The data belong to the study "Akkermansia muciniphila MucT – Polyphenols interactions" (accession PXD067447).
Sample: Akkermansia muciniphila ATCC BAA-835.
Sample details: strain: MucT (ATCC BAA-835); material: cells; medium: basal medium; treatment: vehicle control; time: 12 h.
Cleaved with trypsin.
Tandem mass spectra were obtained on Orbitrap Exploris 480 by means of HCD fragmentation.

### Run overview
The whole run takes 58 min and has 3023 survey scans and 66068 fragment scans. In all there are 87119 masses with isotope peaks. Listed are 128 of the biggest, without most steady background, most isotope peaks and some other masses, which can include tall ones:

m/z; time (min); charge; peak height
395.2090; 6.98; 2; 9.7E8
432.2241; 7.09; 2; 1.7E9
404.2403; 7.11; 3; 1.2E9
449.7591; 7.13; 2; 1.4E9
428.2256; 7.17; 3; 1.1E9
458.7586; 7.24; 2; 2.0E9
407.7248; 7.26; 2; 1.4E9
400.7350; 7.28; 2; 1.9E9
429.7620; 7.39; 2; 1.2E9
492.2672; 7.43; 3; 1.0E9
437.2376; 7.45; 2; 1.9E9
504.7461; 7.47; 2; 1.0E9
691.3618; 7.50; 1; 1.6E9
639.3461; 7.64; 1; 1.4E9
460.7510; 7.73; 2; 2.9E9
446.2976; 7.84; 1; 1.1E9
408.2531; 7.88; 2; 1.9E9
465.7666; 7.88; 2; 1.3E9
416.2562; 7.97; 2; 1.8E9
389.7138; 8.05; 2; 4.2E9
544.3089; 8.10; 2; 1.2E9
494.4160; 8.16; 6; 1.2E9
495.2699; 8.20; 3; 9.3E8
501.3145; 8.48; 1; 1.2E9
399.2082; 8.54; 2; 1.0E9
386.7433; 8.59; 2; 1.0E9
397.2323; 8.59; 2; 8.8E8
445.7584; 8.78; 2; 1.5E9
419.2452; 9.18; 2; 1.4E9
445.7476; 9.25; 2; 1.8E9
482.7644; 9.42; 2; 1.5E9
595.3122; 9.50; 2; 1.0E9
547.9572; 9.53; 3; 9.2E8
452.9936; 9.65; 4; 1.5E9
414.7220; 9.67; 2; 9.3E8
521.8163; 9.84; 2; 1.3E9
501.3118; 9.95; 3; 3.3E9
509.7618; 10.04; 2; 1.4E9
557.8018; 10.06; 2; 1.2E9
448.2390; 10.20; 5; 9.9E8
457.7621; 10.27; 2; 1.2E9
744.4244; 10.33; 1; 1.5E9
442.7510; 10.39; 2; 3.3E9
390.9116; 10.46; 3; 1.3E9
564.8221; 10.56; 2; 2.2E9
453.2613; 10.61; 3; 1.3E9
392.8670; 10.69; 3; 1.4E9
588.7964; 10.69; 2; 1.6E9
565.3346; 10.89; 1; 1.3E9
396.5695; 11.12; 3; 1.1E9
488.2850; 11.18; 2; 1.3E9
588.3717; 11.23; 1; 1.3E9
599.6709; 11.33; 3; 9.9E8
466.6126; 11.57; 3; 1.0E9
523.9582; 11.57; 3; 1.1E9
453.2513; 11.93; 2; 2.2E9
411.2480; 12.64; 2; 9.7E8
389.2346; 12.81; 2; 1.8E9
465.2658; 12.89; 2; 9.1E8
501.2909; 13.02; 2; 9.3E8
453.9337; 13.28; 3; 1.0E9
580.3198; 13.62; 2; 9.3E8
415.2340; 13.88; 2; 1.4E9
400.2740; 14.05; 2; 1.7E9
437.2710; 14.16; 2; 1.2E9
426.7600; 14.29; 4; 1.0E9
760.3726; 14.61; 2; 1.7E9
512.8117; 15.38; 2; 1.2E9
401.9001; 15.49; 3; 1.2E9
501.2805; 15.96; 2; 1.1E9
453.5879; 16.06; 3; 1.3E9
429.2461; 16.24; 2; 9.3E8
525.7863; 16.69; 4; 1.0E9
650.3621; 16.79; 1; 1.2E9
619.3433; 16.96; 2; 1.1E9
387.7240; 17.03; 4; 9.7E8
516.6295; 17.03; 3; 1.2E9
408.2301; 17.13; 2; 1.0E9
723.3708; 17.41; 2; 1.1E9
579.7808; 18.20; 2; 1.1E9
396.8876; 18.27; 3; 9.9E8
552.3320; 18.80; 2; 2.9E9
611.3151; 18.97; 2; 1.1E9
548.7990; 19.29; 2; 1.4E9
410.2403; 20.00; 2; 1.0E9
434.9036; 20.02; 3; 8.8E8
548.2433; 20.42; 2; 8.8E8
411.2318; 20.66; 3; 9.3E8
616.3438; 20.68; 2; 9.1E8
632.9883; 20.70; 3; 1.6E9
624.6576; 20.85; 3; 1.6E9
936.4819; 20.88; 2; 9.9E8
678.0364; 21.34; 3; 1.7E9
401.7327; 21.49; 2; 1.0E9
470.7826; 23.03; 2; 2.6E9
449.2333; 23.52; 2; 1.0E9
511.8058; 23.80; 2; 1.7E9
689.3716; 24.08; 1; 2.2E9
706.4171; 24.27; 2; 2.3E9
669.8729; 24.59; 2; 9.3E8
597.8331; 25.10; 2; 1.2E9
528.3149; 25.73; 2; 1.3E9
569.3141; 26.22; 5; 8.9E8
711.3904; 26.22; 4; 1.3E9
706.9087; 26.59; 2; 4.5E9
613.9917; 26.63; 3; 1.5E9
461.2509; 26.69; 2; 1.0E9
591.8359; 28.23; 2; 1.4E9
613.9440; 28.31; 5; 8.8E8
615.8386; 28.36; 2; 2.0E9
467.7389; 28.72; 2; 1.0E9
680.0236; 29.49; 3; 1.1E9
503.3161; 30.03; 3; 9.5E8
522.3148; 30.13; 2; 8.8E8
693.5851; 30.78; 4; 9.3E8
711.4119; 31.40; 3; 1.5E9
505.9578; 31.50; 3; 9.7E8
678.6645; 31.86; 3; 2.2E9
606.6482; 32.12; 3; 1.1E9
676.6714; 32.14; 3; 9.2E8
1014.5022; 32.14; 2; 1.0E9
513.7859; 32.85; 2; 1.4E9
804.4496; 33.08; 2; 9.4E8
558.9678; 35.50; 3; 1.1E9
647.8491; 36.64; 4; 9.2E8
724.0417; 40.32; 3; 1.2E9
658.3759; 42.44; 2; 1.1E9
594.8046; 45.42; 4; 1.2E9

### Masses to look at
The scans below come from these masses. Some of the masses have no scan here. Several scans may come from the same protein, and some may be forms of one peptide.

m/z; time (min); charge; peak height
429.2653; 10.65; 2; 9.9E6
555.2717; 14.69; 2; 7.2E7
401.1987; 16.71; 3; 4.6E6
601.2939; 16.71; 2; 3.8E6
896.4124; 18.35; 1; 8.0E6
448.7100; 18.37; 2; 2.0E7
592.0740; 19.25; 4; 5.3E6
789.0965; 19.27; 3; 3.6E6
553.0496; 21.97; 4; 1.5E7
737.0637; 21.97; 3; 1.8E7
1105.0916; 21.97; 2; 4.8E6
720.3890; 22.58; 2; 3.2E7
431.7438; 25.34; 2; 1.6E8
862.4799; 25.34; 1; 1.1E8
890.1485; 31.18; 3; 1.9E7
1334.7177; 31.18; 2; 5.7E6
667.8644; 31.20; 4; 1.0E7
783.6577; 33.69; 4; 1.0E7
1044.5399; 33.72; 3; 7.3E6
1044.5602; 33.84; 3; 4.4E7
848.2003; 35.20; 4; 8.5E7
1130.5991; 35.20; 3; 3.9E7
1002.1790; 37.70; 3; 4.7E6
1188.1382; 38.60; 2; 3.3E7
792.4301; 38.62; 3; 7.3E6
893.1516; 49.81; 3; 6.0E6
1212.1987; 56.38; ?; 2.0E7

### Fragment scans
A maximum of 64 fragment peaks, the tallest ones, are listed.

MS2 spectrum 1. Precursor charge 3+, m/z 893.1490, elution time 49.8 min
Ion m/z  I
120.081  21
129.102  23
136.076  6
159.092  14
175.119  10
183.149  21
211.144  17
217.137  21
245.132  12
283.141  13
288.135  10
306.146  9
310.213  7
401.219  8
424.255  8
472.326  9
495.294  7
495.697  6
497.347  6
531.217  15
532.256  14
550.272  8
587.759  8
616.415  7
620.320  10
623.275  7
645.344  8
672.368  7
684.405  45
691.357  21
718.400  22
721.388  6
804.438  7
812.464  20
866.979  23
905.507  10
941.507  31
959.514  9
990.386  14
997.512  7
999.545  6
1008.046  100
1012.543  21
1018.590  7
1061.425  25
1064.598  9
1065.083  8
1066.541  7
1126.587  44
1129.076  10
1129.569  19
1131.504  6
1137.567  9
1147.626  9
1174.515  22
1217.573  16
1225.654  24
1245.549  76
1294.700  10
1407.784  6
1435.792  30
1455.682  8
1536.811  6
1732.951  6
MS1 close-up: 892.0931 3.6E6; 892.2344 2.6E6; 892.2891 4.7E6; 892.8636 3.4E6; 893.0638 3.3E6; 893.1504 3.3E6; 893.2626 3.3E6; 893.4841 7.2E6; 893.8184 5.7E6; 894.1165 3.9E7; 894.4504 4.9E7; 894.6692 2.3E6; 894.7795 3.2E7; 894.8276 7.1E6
ID: MIFGTLPGGAPVELFELSSDKLTVR, probability 99%
Fragment ions:
  120.081 imm(F)
  175.119 y1
  217.137 a2
  245.132 b2
  283.141 int(PGGA)
  288.135 int(FGT-H2O)
  306.146 int(FGT)
  532.256 b5-H2O
  550.272 b5
  616.415 y5
  645.344 b6-H2O
  866.979 y15²⁺
  905.507 y8
  959.514 y18²⁺
  1008.046 y19²⁺
  1018.590 y9
  1147.626 y10
  1294.700 y11
  1407.784 y12
  1732.951 y15
Probable second peptide in the scan: ECRNWWDALAPIVNAEQPDLIAR (3+), giving y4 472.326, y6 684.405, y7 812.464, y8 941.507, b7 990.386, y9 1012.543, b8 1061.425, y10 1126.587, b9 1174.515, y11 1225.654, b10 1245.549, y13 1435.792, b12 1455.682

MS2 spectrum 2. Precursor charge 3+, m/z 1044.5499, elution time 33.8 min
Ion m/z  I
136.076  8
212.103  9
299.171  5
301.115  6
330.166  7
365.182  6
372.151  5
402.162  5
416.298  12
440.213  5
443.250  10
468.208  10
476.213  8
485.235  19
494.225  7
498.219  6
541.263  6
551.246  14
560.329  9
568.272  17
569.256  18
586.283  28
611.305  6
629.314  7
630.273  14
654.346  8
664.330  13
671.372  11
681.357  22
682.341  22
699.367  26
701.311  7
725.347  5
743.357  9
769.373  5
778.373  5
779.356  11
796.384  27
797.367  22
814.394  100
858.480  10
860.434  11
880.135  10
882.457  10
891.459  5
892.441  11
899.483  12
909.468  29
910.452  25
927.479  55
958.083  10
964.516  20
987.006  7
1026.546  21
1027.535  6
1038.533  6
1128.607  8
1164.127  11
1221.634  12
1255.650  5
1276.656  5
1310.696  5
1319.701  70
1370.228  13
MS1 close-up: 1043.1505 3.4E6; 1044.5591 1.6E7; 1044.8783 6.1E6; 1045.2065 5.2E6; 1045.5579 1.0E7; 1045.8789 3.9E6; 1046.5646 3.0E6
ID: ASAYTPVDATNIPDGRILPVEGTDFDLRK, probability 90%
Fragment ions:
  136.076 imm(Y)
  212.103 b3-H2O
  402.162 int(DATN)
  416.298 y3
  440.213 int(NIPD)
  476.213 b5-H2O
  494.225 b5
  858.480 y15²⁺
  964.516 y17²⁺
  1026.546 b20²⁺
  1038.533 precursor-H2O³⁺
  1128.607 y20²⁺
  1164.127 y21²⁺
  1221.634 y22²⁺
  1276.656 y11
  1310.696 y24-H2O²⁺
  1319.701 y24²⁺
  1370.228 y25²⁺

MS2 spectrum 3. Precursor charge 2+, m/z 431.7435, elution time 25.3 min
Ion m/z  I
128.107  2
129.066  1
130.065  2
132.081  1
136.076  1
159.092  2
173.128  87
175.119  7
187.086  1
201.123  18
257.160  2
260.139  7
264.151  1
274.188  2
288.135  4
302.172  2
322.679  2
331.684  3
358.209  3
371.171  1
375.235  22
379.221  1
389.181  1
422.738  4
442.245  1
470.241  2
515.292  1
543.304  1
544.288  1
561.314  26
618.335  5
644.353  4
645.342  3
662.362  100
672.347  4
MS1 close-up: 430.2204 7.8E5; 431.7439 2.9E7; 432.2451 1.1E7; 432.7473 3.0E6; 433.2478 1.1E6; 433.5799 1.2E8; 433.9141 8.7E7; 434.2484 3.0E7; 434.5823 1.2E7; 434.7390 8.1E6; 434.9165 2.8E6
ID: SITWTVR, probability 99%
Fragment ions:
  159.092 imm(W)
  173.128 a2
  175.119 y1
  201.123 b2
  257.160 y2-NH3
  260.139 int(TW-CO)
  274.188 y2
  288.135 int(TW)
  302.172 b3
  322.679 y5-H2O²⁺
  331.684 y5²⁺
  358.209 y3-NH3
  371.171 int(TWT-H2O)
  375.235 y3
  379.221 y6-H2O²⁺
  389.181 int(TWT)
  422.738 precursor-H2O²⁺
  470.241 b4-H2O
  543.304 y4-H2O
  544.288 y4-NH3
  561.314 y4
  644.353 y5-H2O
  645.342 y5-NH3
  662.362 y5

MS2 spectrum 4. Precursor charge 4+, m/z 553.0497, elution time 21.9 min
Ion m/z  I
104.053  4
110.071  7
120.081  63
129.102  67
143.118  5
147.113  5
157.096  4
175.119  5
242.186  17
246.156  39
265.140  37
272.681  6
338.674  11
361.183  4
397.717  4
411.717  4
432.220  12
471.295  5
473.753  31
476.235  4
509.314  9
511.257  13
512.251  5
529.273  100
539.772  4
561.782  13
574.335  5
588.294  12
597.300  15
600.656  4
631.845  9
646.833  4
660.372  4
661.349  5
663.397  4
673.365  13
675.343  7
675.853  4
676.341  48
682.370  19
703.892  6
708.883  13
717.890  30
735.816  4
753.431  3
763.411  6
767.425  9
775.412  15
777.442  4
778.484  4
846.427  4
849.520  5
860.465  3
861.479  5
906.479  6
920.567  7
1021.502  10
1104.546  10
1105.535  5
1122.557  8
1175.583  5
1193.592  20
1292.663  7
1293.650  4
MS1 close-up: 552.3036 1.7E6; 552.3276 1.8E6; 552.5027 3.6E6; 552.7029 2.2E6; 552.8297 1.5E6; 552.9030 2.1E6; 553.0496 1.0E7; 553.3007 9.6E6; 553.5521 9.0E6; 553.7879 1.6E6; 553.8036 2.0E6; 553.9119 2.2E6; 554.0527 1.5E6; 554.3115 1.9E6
ID: LKPGARPLAGGEDTAVFPADAR, probability 99%
Fragment ions:
  120.081 imm(F)
  175.119 y1
  242.186 b2
  246.156 y2
  265.140 y5²⁺
  338.674 y6²⁺
  361.183 y3
  432.220 y4
  511.257 y5-H2O
  512.251 y5-NH3
  529.273 y5
  574.335 b12²⁺
  631.845 b13²⁺
  673.365 b14-H2O²⁺
  676.341 y6
  682.370 b14²⁺
  708.883 b15-H2O²⁺
  717.890 b15²⁺
  767.425 b16²⁺
  775.412 y7

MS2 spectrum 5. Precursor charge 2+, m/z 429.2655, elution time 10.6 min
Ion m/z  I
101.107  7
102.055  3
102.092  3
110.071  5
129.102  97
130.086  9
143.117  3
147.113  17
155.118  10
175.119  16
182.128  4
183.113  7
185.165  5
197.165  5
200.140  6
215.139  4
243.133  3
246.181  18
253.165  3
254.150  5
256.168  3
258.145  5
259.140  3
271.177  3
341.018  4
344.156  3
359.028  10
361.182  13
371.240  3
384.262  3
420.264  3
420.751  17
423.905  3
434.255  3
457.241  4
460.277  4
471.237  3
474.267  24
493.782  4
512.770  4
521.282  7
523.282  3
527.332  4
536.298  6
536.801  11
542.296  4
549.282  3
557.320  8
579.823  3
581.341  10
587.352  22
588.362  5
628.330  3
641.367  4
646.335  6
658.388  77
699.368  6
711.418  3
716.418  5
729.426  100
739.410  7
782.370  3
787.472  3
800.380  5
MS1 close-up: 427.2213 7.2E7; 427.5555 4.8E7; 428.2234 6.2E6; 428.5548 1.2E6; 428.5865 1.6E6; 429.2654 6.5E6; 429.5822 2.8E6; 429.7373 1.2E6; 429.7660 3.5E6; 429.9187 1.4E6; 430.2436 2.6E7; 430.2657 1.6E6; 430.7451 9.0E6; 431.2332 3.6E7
ID: KAALLGER, probability 99%
Fragment ions:
  101.107 a1
  102.055 imm(E)
  175.119 y1
  182.128 b2-H2O
  183.113 b2-NH3
  200.140 b2
  253.165 b3-H2O
  254.150 b3-NH3
  271.177 b3
  344.156 y3-NH3
  361.182 y3
  384.262 b4
  420.751 precursor-NH3²⁺
  457.241 y4-NH3
  474.267 y4
  587.352 y5
  641.367 y6-NH3
  658.388 y6
  711.418 y7-H2O
  729.426 y7

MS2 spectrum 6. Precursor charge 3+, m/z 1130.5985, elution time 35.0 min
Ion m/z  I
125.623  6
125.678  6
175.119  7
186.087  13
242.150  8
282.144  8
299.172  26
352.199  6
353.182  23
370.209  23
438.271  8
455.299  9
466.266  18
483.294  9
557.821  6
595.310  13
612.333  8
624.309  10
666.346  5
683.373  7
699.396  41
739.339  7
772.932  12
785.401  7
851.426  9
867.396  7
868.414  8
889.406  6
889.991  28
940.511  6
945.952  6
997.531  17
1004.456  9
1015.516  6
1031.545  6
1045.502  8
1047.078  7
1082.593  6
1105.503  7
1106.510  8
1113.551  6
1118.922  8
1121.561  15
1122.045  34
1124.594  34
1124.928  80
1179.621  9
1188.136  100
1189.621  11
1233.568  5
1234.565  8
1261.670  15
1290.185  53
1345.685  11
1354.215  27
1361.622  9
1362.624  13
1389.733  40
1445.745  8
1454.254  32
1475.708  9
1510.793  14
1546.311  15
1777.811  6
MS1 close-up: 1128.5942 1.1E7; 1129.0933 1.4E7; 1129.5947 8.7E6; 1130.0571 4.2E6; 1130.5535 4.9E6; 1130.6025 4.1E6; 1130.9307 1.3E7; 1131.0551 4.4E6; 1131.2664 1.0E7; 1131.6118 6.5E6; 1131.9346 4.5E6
ID: QGIALEAQGFPNAVNTPHFPSVILRPGQSSTR, probability 99%
Fragment ions:
  175.119 y1
  186.087 b2
  282.144 b3-NH3
  299.172 b3
  352.199 b4-H2O
  353.182 b4-NH3
  370.209 b4
  455.299 a5
  466.266 b5-NH3
  483.294 b5
  557.821 y10²⁺
  595.310 b6-NH3
  612.333 b6
  666.346 b7-NH3
  683.373 b7
  699.396 y13²⁺
  772.932 y14²⁺
  851.426 b9-NH3
  889.991 y16²⁺
  940.511 y17²⁺
  997.531 y18²⁺
  1015.516 b10
  1047.078 y19²⁺
  1082.593 y20²⁺
  1124.594 precursor-H2O³⁺
  1124.928 precursor-NH3³⁺
  1179.621 y22-NH3²⁺
  1188.136 y22²⁺
  1261.670 y23²⁺
  1290.185 y24²⁺
  1345.685 y25-NH3²⁺
  1354.215 y25²⁺
  1389.733 y26²⁺
  1445.745 y27-NH3²⁺
  1454.254 y27²⁺
  1546.311 y29²⁺
Probable second peptide in the scan: GLAQLCAQIQQTHQDASGSFR (2+), giving b3 242.150, y6 624.309, y7 739.339, b8 785.401, y8 867.396, y9 1004.456, y10 1105.503, y11 1233.568, y12 1361.622

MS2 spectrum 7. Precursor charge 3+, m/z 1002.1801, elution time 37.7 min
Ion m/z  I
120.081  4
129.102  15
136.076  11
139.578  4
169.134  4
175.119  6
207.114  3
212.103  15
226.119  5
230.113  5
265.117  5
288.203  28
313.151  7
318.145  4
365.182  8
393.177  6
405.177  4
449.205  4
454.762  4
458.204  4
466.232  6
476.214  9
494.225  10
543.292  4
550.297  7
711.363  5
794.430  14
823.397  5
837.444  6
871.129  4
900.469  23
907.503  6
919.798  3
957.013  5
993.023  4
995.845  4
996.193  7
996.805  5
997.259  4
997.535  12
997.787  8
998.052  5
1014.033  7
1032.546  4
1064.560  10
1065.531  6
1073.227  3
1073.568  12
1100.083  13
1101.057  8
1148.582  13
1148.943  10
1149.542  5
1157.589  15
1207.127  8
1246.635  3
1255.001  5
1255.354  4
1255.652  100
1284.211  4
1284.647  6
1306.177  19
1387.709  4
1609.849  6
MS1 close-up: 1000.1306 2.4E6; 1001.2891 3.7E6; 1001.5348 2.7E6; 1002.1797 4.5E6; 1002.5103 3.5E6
ID: ASAYTPVDATNIPDGRILPVEGTDFDLR via the M+1 peak, probability 99%
Fragment ions:
  120.081 imm(F)
  136.076 imm(Y)
  175.119 y1
  212.103 b3-H2O
  230.113 b3
  265.117 int(YT)
  288.203 y2
  365.182 a4
  393.177 b4
  466.232 a5
  476.214 b5-H2O
  494.225 b5
  550.297 y4
  794.430 y14²⁺
  823.397 y7
  900.469 y16²⁺
  957.013 y17²⁺
  995.845 precursor-H2O³⁺
  1014.033 y18²⁺
  1064.560 y19²⁺
  1100.083 y20²⁺
  1148.582 y21-H2O²⁺
  1157.589 y21²⁺
  1207.127 y22²⁺
  1246.635 y23-H2O²⁺
  1255.652 y23²⁺
  1306.177 y24²⁺
  1387.709 y25²⁺

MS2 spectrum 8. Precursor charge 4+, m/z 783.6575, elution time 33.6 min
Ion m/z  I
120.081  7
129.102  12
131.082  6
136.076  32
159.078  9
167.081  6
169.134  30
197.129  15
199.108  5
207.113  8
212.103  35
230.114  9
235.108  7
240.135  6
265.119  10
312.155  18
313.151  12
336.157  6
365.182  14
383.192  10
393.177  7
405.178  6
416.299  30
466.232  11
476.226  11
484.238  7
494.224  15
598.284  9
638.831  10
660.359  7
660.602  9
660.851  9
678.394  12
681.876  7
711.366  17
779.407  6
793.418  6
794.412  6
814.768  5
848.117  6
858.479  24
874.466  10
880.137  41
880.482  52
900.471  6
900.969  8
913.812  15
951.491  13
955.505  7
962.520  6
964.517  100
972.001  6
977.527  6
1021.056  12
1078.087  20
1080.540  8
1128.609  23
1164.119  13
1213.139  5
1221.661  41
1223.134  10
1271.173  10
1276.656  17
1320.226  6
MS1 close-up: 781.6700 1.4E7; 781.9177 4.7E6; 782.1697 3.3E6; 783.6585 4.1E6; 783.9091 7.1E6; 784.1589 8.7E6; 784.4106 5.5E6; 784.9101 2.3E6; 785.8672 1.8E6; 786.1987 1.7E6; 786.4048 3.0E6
The same neutral mass as scan 2, at another charge and at about the same time. Shared peaks include that scan's b5, y3, y11, y15²⁺, y17²⁺, y20²⁺ and y21²⁺.
ID: ASAYTPVDATNIPDGRILPVEGTDFDLRK, probability 99%
Fragment ions:
  120.081 imm(F)
  129.102 y1-H2O
  131.082 a2
  136.076 imm(Y)
  159.078 b2
  169.134 int(PV-CO)
  197.129 int(PV)
  199.108 int(TP)
  207.113 int(AY-CO)
  212.103 b3-H2O
  230.114 b3
  235.108 int(AY)
  265.119 int(YT)
  312.155 int(PVD)
  336.157 int(AYT)
  365.182 a4
  383.192 int(PVDA)
  393.177 b4
  416.299 y3
  466.232 a5
  484.238 int(PVDAT)
  494.224 b5
  598.284 int(PVDATN)
  638.831 y11²⁺
  678.394 y5
  779.407 precursor-NH3⁴⁺
  793.418 y6
  814.768 y22³⁺
  858.479 y15²⁺
  880.137 y24³⁺
  913.812 y25³⁺
  951.491 y8
  955.505 y17-H2O²⁺
  964.517 y17²⁺
  1021.056 y18²⁺
  1078.087 y19²⁺
  1080.540 y9
  1128.609 y20²⁺
  1164.119 y21²⁺
  1213.139 y22-NH3²⁺
  1271.173 y23²⁺
  1276.656 y11

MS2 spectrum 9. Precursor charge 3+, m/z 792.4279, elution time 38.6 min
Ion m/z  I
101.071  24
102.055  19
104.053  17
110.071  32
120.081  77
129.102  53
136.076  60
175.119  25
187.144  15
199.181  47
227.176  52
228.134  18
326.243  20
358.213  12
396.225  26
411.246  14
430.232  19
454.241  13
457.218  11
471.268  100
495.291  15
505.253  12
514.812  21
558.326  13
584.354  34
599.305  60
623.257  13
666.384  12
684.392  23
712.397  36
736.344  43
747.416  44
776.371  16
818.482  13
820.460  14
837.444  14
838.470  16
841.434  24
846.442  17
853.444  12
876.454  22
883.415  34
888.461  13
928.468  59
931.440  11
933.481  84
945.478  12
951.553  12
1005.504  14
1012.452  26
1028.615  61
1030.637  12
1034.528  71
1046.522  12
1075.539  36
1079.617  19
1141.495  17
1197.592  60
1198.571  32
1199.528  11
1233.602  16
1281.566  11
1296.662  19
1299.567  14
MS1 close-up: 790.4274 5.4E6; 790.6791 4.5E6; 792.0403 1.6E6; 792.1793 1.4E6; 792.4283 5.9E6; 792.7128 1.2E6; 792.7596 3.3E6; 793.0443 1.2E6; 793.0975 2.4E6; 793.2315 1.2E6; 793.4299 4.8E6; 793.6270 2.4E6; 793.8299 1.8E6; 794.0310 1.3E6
ID: LIVATDAPGLQVYTGEYLPQAR, probability 99%
Fragment ions:
  101.071 imm(Q)
  102.055 imm(E)
  136.076 imm(Y)
  175.119 y1
  199.181 a2
  227.176 b2
  228.134 int(QV)
  326.243 b3
  396.225 int(PGLQ)
  454.241 y4-NH3
  471.268 y4
  495.291 int(PGLQV)
  584.354 y5
  599.305 y10²⁺
  666.384 b7-H2O
  684.392 b7
  747.416 y6
  820.460 b9-H2O
  837.444 y15-H2O²⁺
  838.470 b9
  846.442 y15²⁺
  876.454 y7
  933.481 y8
  951.553 b10
  1034.528 y9
  1079.617 b11
  1197.592 y10
  1296.662 y11
Probable second peptide in the scan: DRMGYLFEEGTFSEIGMHVR (3+), giving y3 411.246, y6 712.397, b6 736.344, y7 841.434, b7 883.415, y8 928.468, b8 1012.452, y9 1075.539, b9 1141.495, y11 1233.602, b11 1299.567

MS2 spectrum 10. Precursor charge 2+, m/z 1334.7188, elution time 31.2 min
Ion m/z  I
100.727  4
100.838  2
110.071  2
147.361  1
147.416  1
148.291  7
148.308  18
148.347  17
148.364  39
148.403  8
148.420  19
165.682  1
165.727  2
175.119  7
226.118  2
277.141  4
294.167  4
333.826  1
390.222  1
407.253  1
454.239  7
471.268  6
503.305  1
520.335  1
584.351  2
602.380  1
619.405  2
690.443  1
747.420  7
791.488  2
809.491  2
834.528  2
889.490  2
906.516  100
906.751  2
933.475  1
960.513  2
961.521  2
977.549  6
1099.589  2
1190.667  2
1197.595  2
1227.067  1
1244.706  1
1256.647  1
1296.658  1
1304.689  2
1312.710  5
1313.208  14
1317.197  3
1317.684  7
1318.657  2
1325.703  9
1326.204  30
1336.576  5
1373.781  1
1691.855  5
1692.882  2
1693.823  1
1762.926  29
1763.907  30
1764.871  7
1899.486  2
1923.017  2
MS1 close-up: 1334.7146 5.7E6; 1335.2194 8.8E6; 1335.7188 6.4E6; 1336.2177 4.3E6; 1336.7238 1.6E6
Against scan 9, this peptide measures about 293.16 Da heavier. Shared peaks include scan 9's y1, y4, y5, y6, y8, y10 and y11. Moved by the same mass: that scan's b2 to 520.335 (b4 here), b3 to 619.405 (b5 here), b7 to 977.549 (b9 here), b10 to 1244.706 (b12 here).
ID: HRLIVATDAPGLQVYTGEYLPQAR, probability 99%
Fragment ions:
  110.071 imm(H)
  175.119 y1
  226.118 int(PQ)
  277.141 b2-NH3
  294.167 b2
  390.222 b3-NH3
  407.253 b3
  454.239 y4-NH3
  471.268 y4
  503.305 b4-NH3
  520.335 b4
  584.351 y5
  602.380 b5-NH3
  619.405 b5
  690.443 b6
  747.420 y6
  791.488 b7
  889.490 b8-NH3
  906.516 b8
  933.475 y8
  960.513 b9-NH3
  961.521 b18²⁺
  977.549 b9
  1099.589 b20²⁺
  1197.595 y10
  1244.706 b12
  1296.658 y11
  1325.703 precursor-H2O²⁺
  1326.204 precursor-NH3²⁺
  1691.855 y15
  1762.926 y16

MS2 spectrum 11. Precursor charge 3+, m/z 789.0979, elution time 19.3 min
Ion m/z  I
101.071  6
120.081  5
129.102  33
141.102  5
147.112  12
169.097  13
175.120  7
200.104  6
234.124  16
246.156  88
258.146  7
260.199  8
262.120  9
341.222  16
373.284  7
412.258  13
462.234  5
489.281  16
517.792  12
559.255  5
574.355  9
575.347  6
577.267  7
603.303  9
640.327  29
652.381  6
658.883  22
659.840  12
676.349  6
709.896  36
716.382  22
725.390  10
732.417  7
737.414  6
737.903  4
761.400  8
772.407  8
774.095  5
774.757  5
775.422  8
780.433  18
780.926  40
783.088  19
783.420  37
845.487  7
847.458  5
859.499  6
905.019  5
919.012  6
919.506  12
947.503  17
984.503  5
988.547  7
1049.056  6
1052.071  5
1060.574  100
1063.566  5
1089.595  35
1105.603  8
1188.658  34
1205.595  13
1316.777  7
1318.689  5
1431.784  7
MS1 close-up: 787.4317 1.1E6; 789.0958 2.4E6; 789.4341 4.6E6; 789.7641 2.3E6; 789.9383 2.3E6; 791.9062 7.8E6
Against scan 4, the neutral mass is about 156.10 Da heavier. Recurring here: that scan's y1, y2, y6 and y7. Moved by the same mass, divided by the ion's charge: scan 4's b12²⁺ to 652.381 (b13²⁺ here), b13²⁺ to 709.896 (b14²⁺ here), b16²⁺ to 845.487 (b17²⁺ here).
ID: RLKPGARPLAGGEDTAVFPADAR, probability 90%
Fragment ions:
  120.081 imm(F)
  175.120 y1
  246.156 y2
  652.381 b13²⁺
  676.349 y6
  709.896 b14²⁺
  775.422 y7
  783.088 precursor-H2O³⁺
  783.420 precursor-NH3³⁺
  845.487 b17²⁺
  919.012 b18²⁺
  919.506 b18²⁺ isotope
  947.503 y9
  984.503 y20²⁺
  1052.071 b21-NH3²⁺
  1060.574 b21²⁺

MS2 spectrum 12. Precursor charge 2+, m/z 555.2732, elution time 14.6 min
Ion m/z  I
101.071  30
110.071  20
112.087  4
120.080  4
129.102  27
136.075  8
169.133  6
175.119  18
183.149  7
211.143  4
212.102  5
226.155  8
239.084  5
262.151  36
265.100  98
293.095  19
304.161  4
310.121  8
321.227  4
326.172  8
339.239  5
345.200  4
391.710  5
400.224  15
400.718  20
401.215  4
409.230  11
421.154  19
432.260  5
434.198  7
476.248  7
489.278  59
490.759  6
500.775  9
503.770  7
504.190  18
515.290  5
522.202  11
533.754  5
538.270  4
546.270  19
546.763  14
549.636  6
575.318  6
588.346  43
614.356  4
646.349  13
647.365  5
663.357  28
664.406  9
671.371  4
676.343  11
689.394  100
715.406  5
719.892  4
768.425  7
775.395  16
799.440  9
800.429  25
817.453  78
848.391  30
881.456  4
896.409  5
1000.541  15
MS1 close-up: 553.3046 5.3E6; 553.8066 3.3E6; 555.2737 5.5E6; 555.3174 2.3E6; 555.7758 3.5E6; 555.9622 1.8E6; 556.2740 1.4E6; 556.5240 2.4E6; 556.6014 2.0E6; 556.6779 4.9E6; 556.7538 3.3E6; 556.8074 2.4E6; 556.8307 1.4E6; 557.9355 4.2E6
ID: GRFSIDGDSR, probability 90%
Fragment ions:
  112.087 imm(R-NH3)
  120.080 imm(F)
  175.119 y1
  262.151 y2
  434.198 y4
  546.270 precursor-H2O²⁺
  546.763 precursor-NH3²⁺
  676.343 b6
  848.391 b8
  896.409 y8

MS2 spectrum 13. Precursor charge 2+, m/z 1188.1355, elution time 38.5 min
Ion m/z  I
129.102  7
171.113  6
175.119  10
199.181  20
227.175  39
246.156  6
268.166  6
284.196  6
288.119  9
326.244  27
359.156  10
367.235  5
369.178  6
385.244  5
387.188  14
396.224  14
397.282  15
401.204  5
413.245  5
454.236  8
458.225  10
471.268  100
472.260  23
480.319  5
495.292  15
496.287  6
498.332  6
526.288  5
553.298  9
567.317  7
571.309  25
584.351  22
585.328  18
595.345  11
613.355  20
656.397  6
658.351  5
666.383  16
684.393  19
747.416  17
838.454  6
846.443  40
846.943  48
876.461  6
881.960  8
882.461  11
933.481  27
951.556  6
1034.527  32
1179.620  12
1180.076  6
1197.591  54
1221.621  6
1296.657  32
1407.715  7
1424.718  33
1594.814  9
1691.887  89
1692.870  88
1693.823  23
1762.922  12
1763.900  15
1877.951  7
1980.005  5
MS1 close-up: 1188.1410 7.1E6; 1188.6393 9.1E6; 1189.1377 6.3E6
Same neutral mass as scan 9, at another charge and at about the same time. Recurring here: that scan's y5, y6, y7, y8, y9, y10, y11 and y15²⁺.
ID: LIVATDAPGLQVYTGEYLPQAR, probability 99%
Fragment ions:
  171.113 int(VA)
  175.119 y1
  199.181 a2
  227.175 b2
  246.156 y2
  268.166 int(PGL)
  284.196 int(IVA)
  288.119 int(ATD)
  326.244 b3
  359.156 int(ATDA)
  385.244 int(IVAT)
  387.188 int(VATD)
  396.224 int(PGLQ)
  397.282 b4
  471.268 y4
  480.319 b5-H2O
  495.292 int(PGLQV)
  498.332 b5
  584.351 y5
  595.345 b6-H2O
  613.355 b6
  656.397 a7
  666.383 b7-H2O
  684.393 b7
  747.416 y6
  846.443 y15²⁺
  846.943 y15²⁺ isotope
  876.461 y7
  881.960 y16²⁺
  882.461 y16²⁺ isotope
  933.481 y8
  951.556 b10
  1034.527 y9
  1179.620 precursor-NH3²⁺
  1197.591 y10
  1296.657 y11
  1424.718 y12
  1594.814 y14
  1691.887 y15
  1762.922 y16
  1877.951 y17

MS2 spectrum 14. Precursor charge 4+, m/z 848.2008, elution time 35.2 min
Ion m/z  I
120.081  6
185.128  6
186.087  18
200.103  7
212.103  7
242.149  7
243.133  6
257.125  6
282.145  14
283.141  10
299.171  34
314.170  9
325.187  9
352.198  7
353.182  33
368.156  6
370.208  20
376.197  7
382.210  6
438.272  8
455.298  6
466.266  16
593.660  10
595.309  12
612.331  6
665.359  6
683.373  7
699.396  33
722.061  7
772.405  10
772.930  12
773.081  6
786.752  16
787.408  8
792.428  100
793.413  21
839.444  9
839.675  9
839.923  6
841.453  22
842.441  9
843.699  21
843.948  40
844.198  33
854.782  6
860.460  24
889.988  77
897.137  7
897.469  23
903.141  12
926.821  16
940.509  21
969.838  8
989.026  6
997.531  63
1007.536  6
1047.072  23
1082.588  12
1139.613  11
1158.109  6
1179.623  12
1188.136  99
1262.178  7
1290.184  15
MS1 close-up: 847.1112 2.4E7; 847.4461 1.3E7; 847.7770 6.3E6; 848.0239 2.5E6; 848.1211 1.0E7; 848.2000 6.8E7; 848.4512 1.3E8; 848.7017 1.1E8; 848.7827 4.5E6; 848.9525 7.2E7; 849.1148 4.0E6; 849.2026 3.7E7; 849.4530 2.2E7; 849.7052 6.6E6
The same neutral mass as scan 6, at another charge and at about the same time. The peaks in common include that scan's y14²⁺, y16²⁺, y17²⁺, y18²⁺, y19²⁺, y20²⁺, y22²⁺ and y24²⁺.
ID: QGIALEAQGFPNAVNTPHFPSVILRPGQSSTR, probability 99%
Fragment ions:
  120.081 imm(F)
  185.128 int(IA)
  186.087 b2
  200.103 int(AQ)
  212.103 int(PN)
  242.149 int(GIA)
  243.133 int(LE)
  257.125 int(AQG)
  282.145 b3-NH3
  283.141 int(PNA)
  299.171 b3
  314.170 int(ALE)
  352.198 b4-H2O
  353.182 b4-NH3
  370.208 b4
  382.210 int(PNAV)
  466.266 b5-NH3
  593.660 y16³⁺
  595.309 b6-NH3
  612.331 b6
  665.359 y18³⁺
  683.373 b7
  699.396 y13²⁺
  722.061 y20³⁺
  772.930 y14²⁺
  792.428 y22³⁺
  793.413 b8-H2O
  841.453 y15²⁺
  843.699 precursor-H2O⁴⁺
  843.948 precursor-NH3⁴⁺
  844.198 precursor-NH3⁴⁺ isotope
  860.460 y24³⁺
  889.988 y16²⁺
  903.141 y25³⁺
  926.821 y26³⁺
  940.509 y17²⁺
  969.838 y27³⁺
  989.026 y18-NH3²⁺
  997.531 y18²⁺
  1007.536 y28³⁺
  1047.072 y19²⁺
  1082.588 y20²⁺
  1139.613 y21²⁺
  1179.623 y22-NH3²⁺
  1188.136 y22²⁺
  1290.184 y24²⁺

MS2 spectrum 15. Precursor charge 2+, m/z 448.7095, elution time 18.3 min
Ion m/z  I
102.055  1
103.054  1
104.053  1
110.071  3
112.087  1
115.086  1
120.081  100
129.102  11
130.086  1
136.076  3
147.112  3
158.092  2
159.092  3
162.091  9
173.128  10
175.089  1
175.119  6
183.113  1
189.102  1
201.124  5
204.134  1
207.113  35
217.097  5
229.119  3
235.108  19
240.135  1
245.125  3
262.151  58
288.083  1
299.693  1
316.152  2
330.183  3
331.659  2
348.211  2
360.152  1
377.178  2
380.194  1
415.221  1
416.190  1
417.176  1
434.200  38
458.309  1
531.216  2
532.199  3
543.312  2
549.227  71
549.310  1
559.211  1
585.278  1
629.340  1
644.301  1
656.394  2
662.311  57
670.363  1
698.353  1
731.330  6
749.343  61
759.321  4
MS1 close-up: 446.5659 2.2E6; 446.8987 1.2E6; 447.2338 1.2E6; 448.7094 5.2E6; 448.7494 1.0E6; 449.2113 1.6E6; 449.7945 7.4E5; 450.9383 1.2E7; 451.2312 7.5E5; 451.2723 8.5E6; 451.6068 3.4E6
Compared with scan 12, this peptide measures about 213.13 Da lighter. Recurring here: scan 12's y1, y2 and y4.
ID: FSIDGDSR, probability 99%
Fragment ions:
  112.087 imm(R-NH3)
  120.081 imm(F)
  158.092 y1-NH3
  173.128 int(SI-CO)
  175.119 y1
  183.113 int(SI-H2O)
  201.124 int(SI)
  207.113 a2
  217.097 b2-H2O
  229.119 int(ID)
  235.108 b2
  245.125 y2-NH3
  262.151 y2
  288.083 int(DGD)
  316.152 int(SID)
  330.183 b3-H2O
  331.659 y6²⁺
  360.152 y3-NH3
  377.178 y3
  416.190 y4-H2O
  417.176 y4-NH3
  434.200 y4
  531.216 y5-H2O
  532.199 y5-NH3
  549.227 y5
  644.301 y6-H2O
  662.311 y6
  731.330 y7-H2O
  749.343 y7

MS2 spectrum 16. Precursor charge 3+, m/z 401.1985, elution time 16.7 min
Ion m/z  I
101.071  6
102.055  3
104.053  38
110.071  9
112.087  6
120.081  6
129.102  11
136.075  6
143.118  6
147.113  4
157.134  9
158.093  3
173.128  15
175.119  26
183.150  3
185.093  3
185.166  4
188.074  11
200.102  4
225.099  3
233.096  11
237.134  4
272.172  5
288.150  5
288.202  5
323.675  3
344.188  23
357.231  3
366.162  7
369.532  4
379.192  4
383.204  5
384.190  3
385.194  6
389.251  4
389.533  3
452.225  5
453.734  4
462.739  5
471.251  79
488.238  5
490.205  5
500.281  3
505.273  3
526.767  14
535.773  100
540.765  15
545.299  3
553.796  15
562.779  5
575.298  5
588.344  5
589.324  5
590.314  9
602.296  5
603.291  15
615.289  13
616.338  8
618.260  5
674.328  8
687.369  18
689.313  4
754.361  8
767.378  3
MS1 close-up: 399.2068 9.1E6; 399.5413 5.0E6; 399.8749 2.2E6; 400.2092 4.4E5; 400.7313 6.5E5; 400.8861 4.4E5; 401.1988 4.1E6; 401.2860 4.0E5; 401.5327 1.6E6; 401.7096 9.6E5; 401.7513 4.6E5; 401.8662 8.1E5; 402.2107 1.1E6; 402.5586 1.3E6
ID: MEGIRYYNR, probability 99%
Fragment ions:
  102.055 imm(E)
  104.053 imm(M)
  112.087 imm(R-NH3)
  136.075 imm(Y)
  158.093 y1-NH3
  175.119 y1
  233.096 a2
  452.225 y3
  462.739 y7-NH3²⁺
  471.251 y7²⁺
  526.767 y8-H2O²⁺
  535.773 y8²⁺
  615.289 y4
  754.361 y5-NH3

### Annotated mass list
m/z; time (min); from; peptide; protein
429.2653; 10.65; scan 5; KAALLGER; Aldose 1-epimerase (B2URP8)
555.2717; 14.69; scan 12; GRFSIDGDSR; Aldose 1-epimerase (B2URP8)
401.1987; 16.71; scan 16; MEGIRYYNR; Phosphatidylserine decarboxylase-related (B2UM27)
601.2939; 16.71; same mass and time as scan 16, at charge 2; MEGIRYYNR; Phosphatidylserine decarboxylase-related (B2UM27)
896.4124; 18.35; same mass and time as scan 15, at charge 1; FSIDGDSR; Aldose 1-epimerase (B2URP8)
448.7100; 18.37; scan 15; FSIDGDSR; Aldose 1-epimerase (B2URP8)
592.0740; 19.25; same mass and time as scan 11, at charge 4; RLKPGARPLAGGEDTAVFPADAR; Phosphatidylserine decarboxylase-related (B2UM27)
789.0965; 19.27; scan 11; RLKPGARPLAGGEDTAVFPADAR; Phosphatidylserine decarboxylase-related (B2UM27)
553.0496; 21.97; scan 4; LKPGARPLAGGEDTAVFPADAR; Phosphatidylserine decarboxylase-related (B2UM27)
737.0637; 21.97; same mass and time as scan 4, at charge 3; LKPGARPLAGGEDTAVFPADAR; Phosphatidylserine decarboxylase-related (B2UM27)
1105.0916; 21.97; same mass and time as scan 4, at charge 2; LKPGARPLAGGEDTAVFPADAR; Phosphatidylserine decarboxylase-related (B2UM27)
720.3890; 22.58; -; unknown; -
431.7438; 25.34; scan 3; SITWTVR; Aldose 1-epimerase (B2URP8)
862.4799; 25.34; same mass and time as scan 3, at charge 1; SITWTVR; Aldose 1-epimerase (B2URP8)
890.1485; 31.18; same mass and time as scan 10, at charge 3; HRLIVATDAPGLQVYTGEYLPQAR; Aldose 1-epimerase (B2URP8)
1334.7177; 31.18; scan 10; HRLIVATDAPGLQVYTGEYLPQAR; Aldose 1-epimerase (B2URP8)
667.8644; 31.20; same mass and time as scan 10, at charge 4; HRLIVATDAPGLQVYTGEYLPQAR; Aldose 1-epimerase (B2URP8)
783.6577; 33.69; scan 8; ASAYTPVDATNIPDGRILPVEGTDFDLRK; Aldose 1-epimerase (B2URP8)
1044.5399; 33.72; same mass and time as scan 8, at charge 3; ASAYTPVDATNIPDGRILPVEGTDFDLRK; Aldose 1-epimerase (B2URP8)
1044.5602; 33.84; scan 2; ASAYTPVDATNIPDGRILPVEGTDFDLRK; Aldose 1-epimerase (B2URP8)
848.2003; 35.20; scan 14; QGIALEAQGFPNAVNTPHFPSVILRPGQSSTR; Aldose 1-epimerase (B2URP8)
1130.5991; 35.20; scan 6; QGIALEAQGFPNAVNTPHFPSVILRPGQSSTR; Aldose 1-epimerase (B2URP8)
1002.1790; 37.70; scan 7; ASAYTPVDATNIPDGRILPVEGTDFDLR via the M+1 peak; Aldose 1-epimerase (B2URP8)
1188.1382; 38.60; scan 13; LIVATDAPGLQVYTGEYLPQAR; Aldose 1-epimerase (B2URP8)
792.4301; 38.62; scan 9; LIVATDAPGLQVYTGEYLPQAR; Aldose 1-epimerase (B2URP8)
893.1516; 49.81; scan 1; MIFGTLPGGAPVELFELSSDKLTVR; Aldose 1-epimerase (B2URP8)
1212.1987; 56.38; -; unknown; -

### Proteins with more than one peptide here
- Scans 1, 2, 3, 5, 6, 7, 8, 9, 10, 12, 13, 14 and 15: 10 peptides of Aldose 1-epimerase (Amuc_1309, B2URP8). These scans cover residues 1-25, 74-83, 185-220 and 257-319 of its 319 residues.
- Scans 4, 11 and 16: 3 peptides of Phosphatidylserine decarboxylase-related (Amuc_1652, B2UM27). These scans cover residues 1-9 and 95-117 of its 298 residues.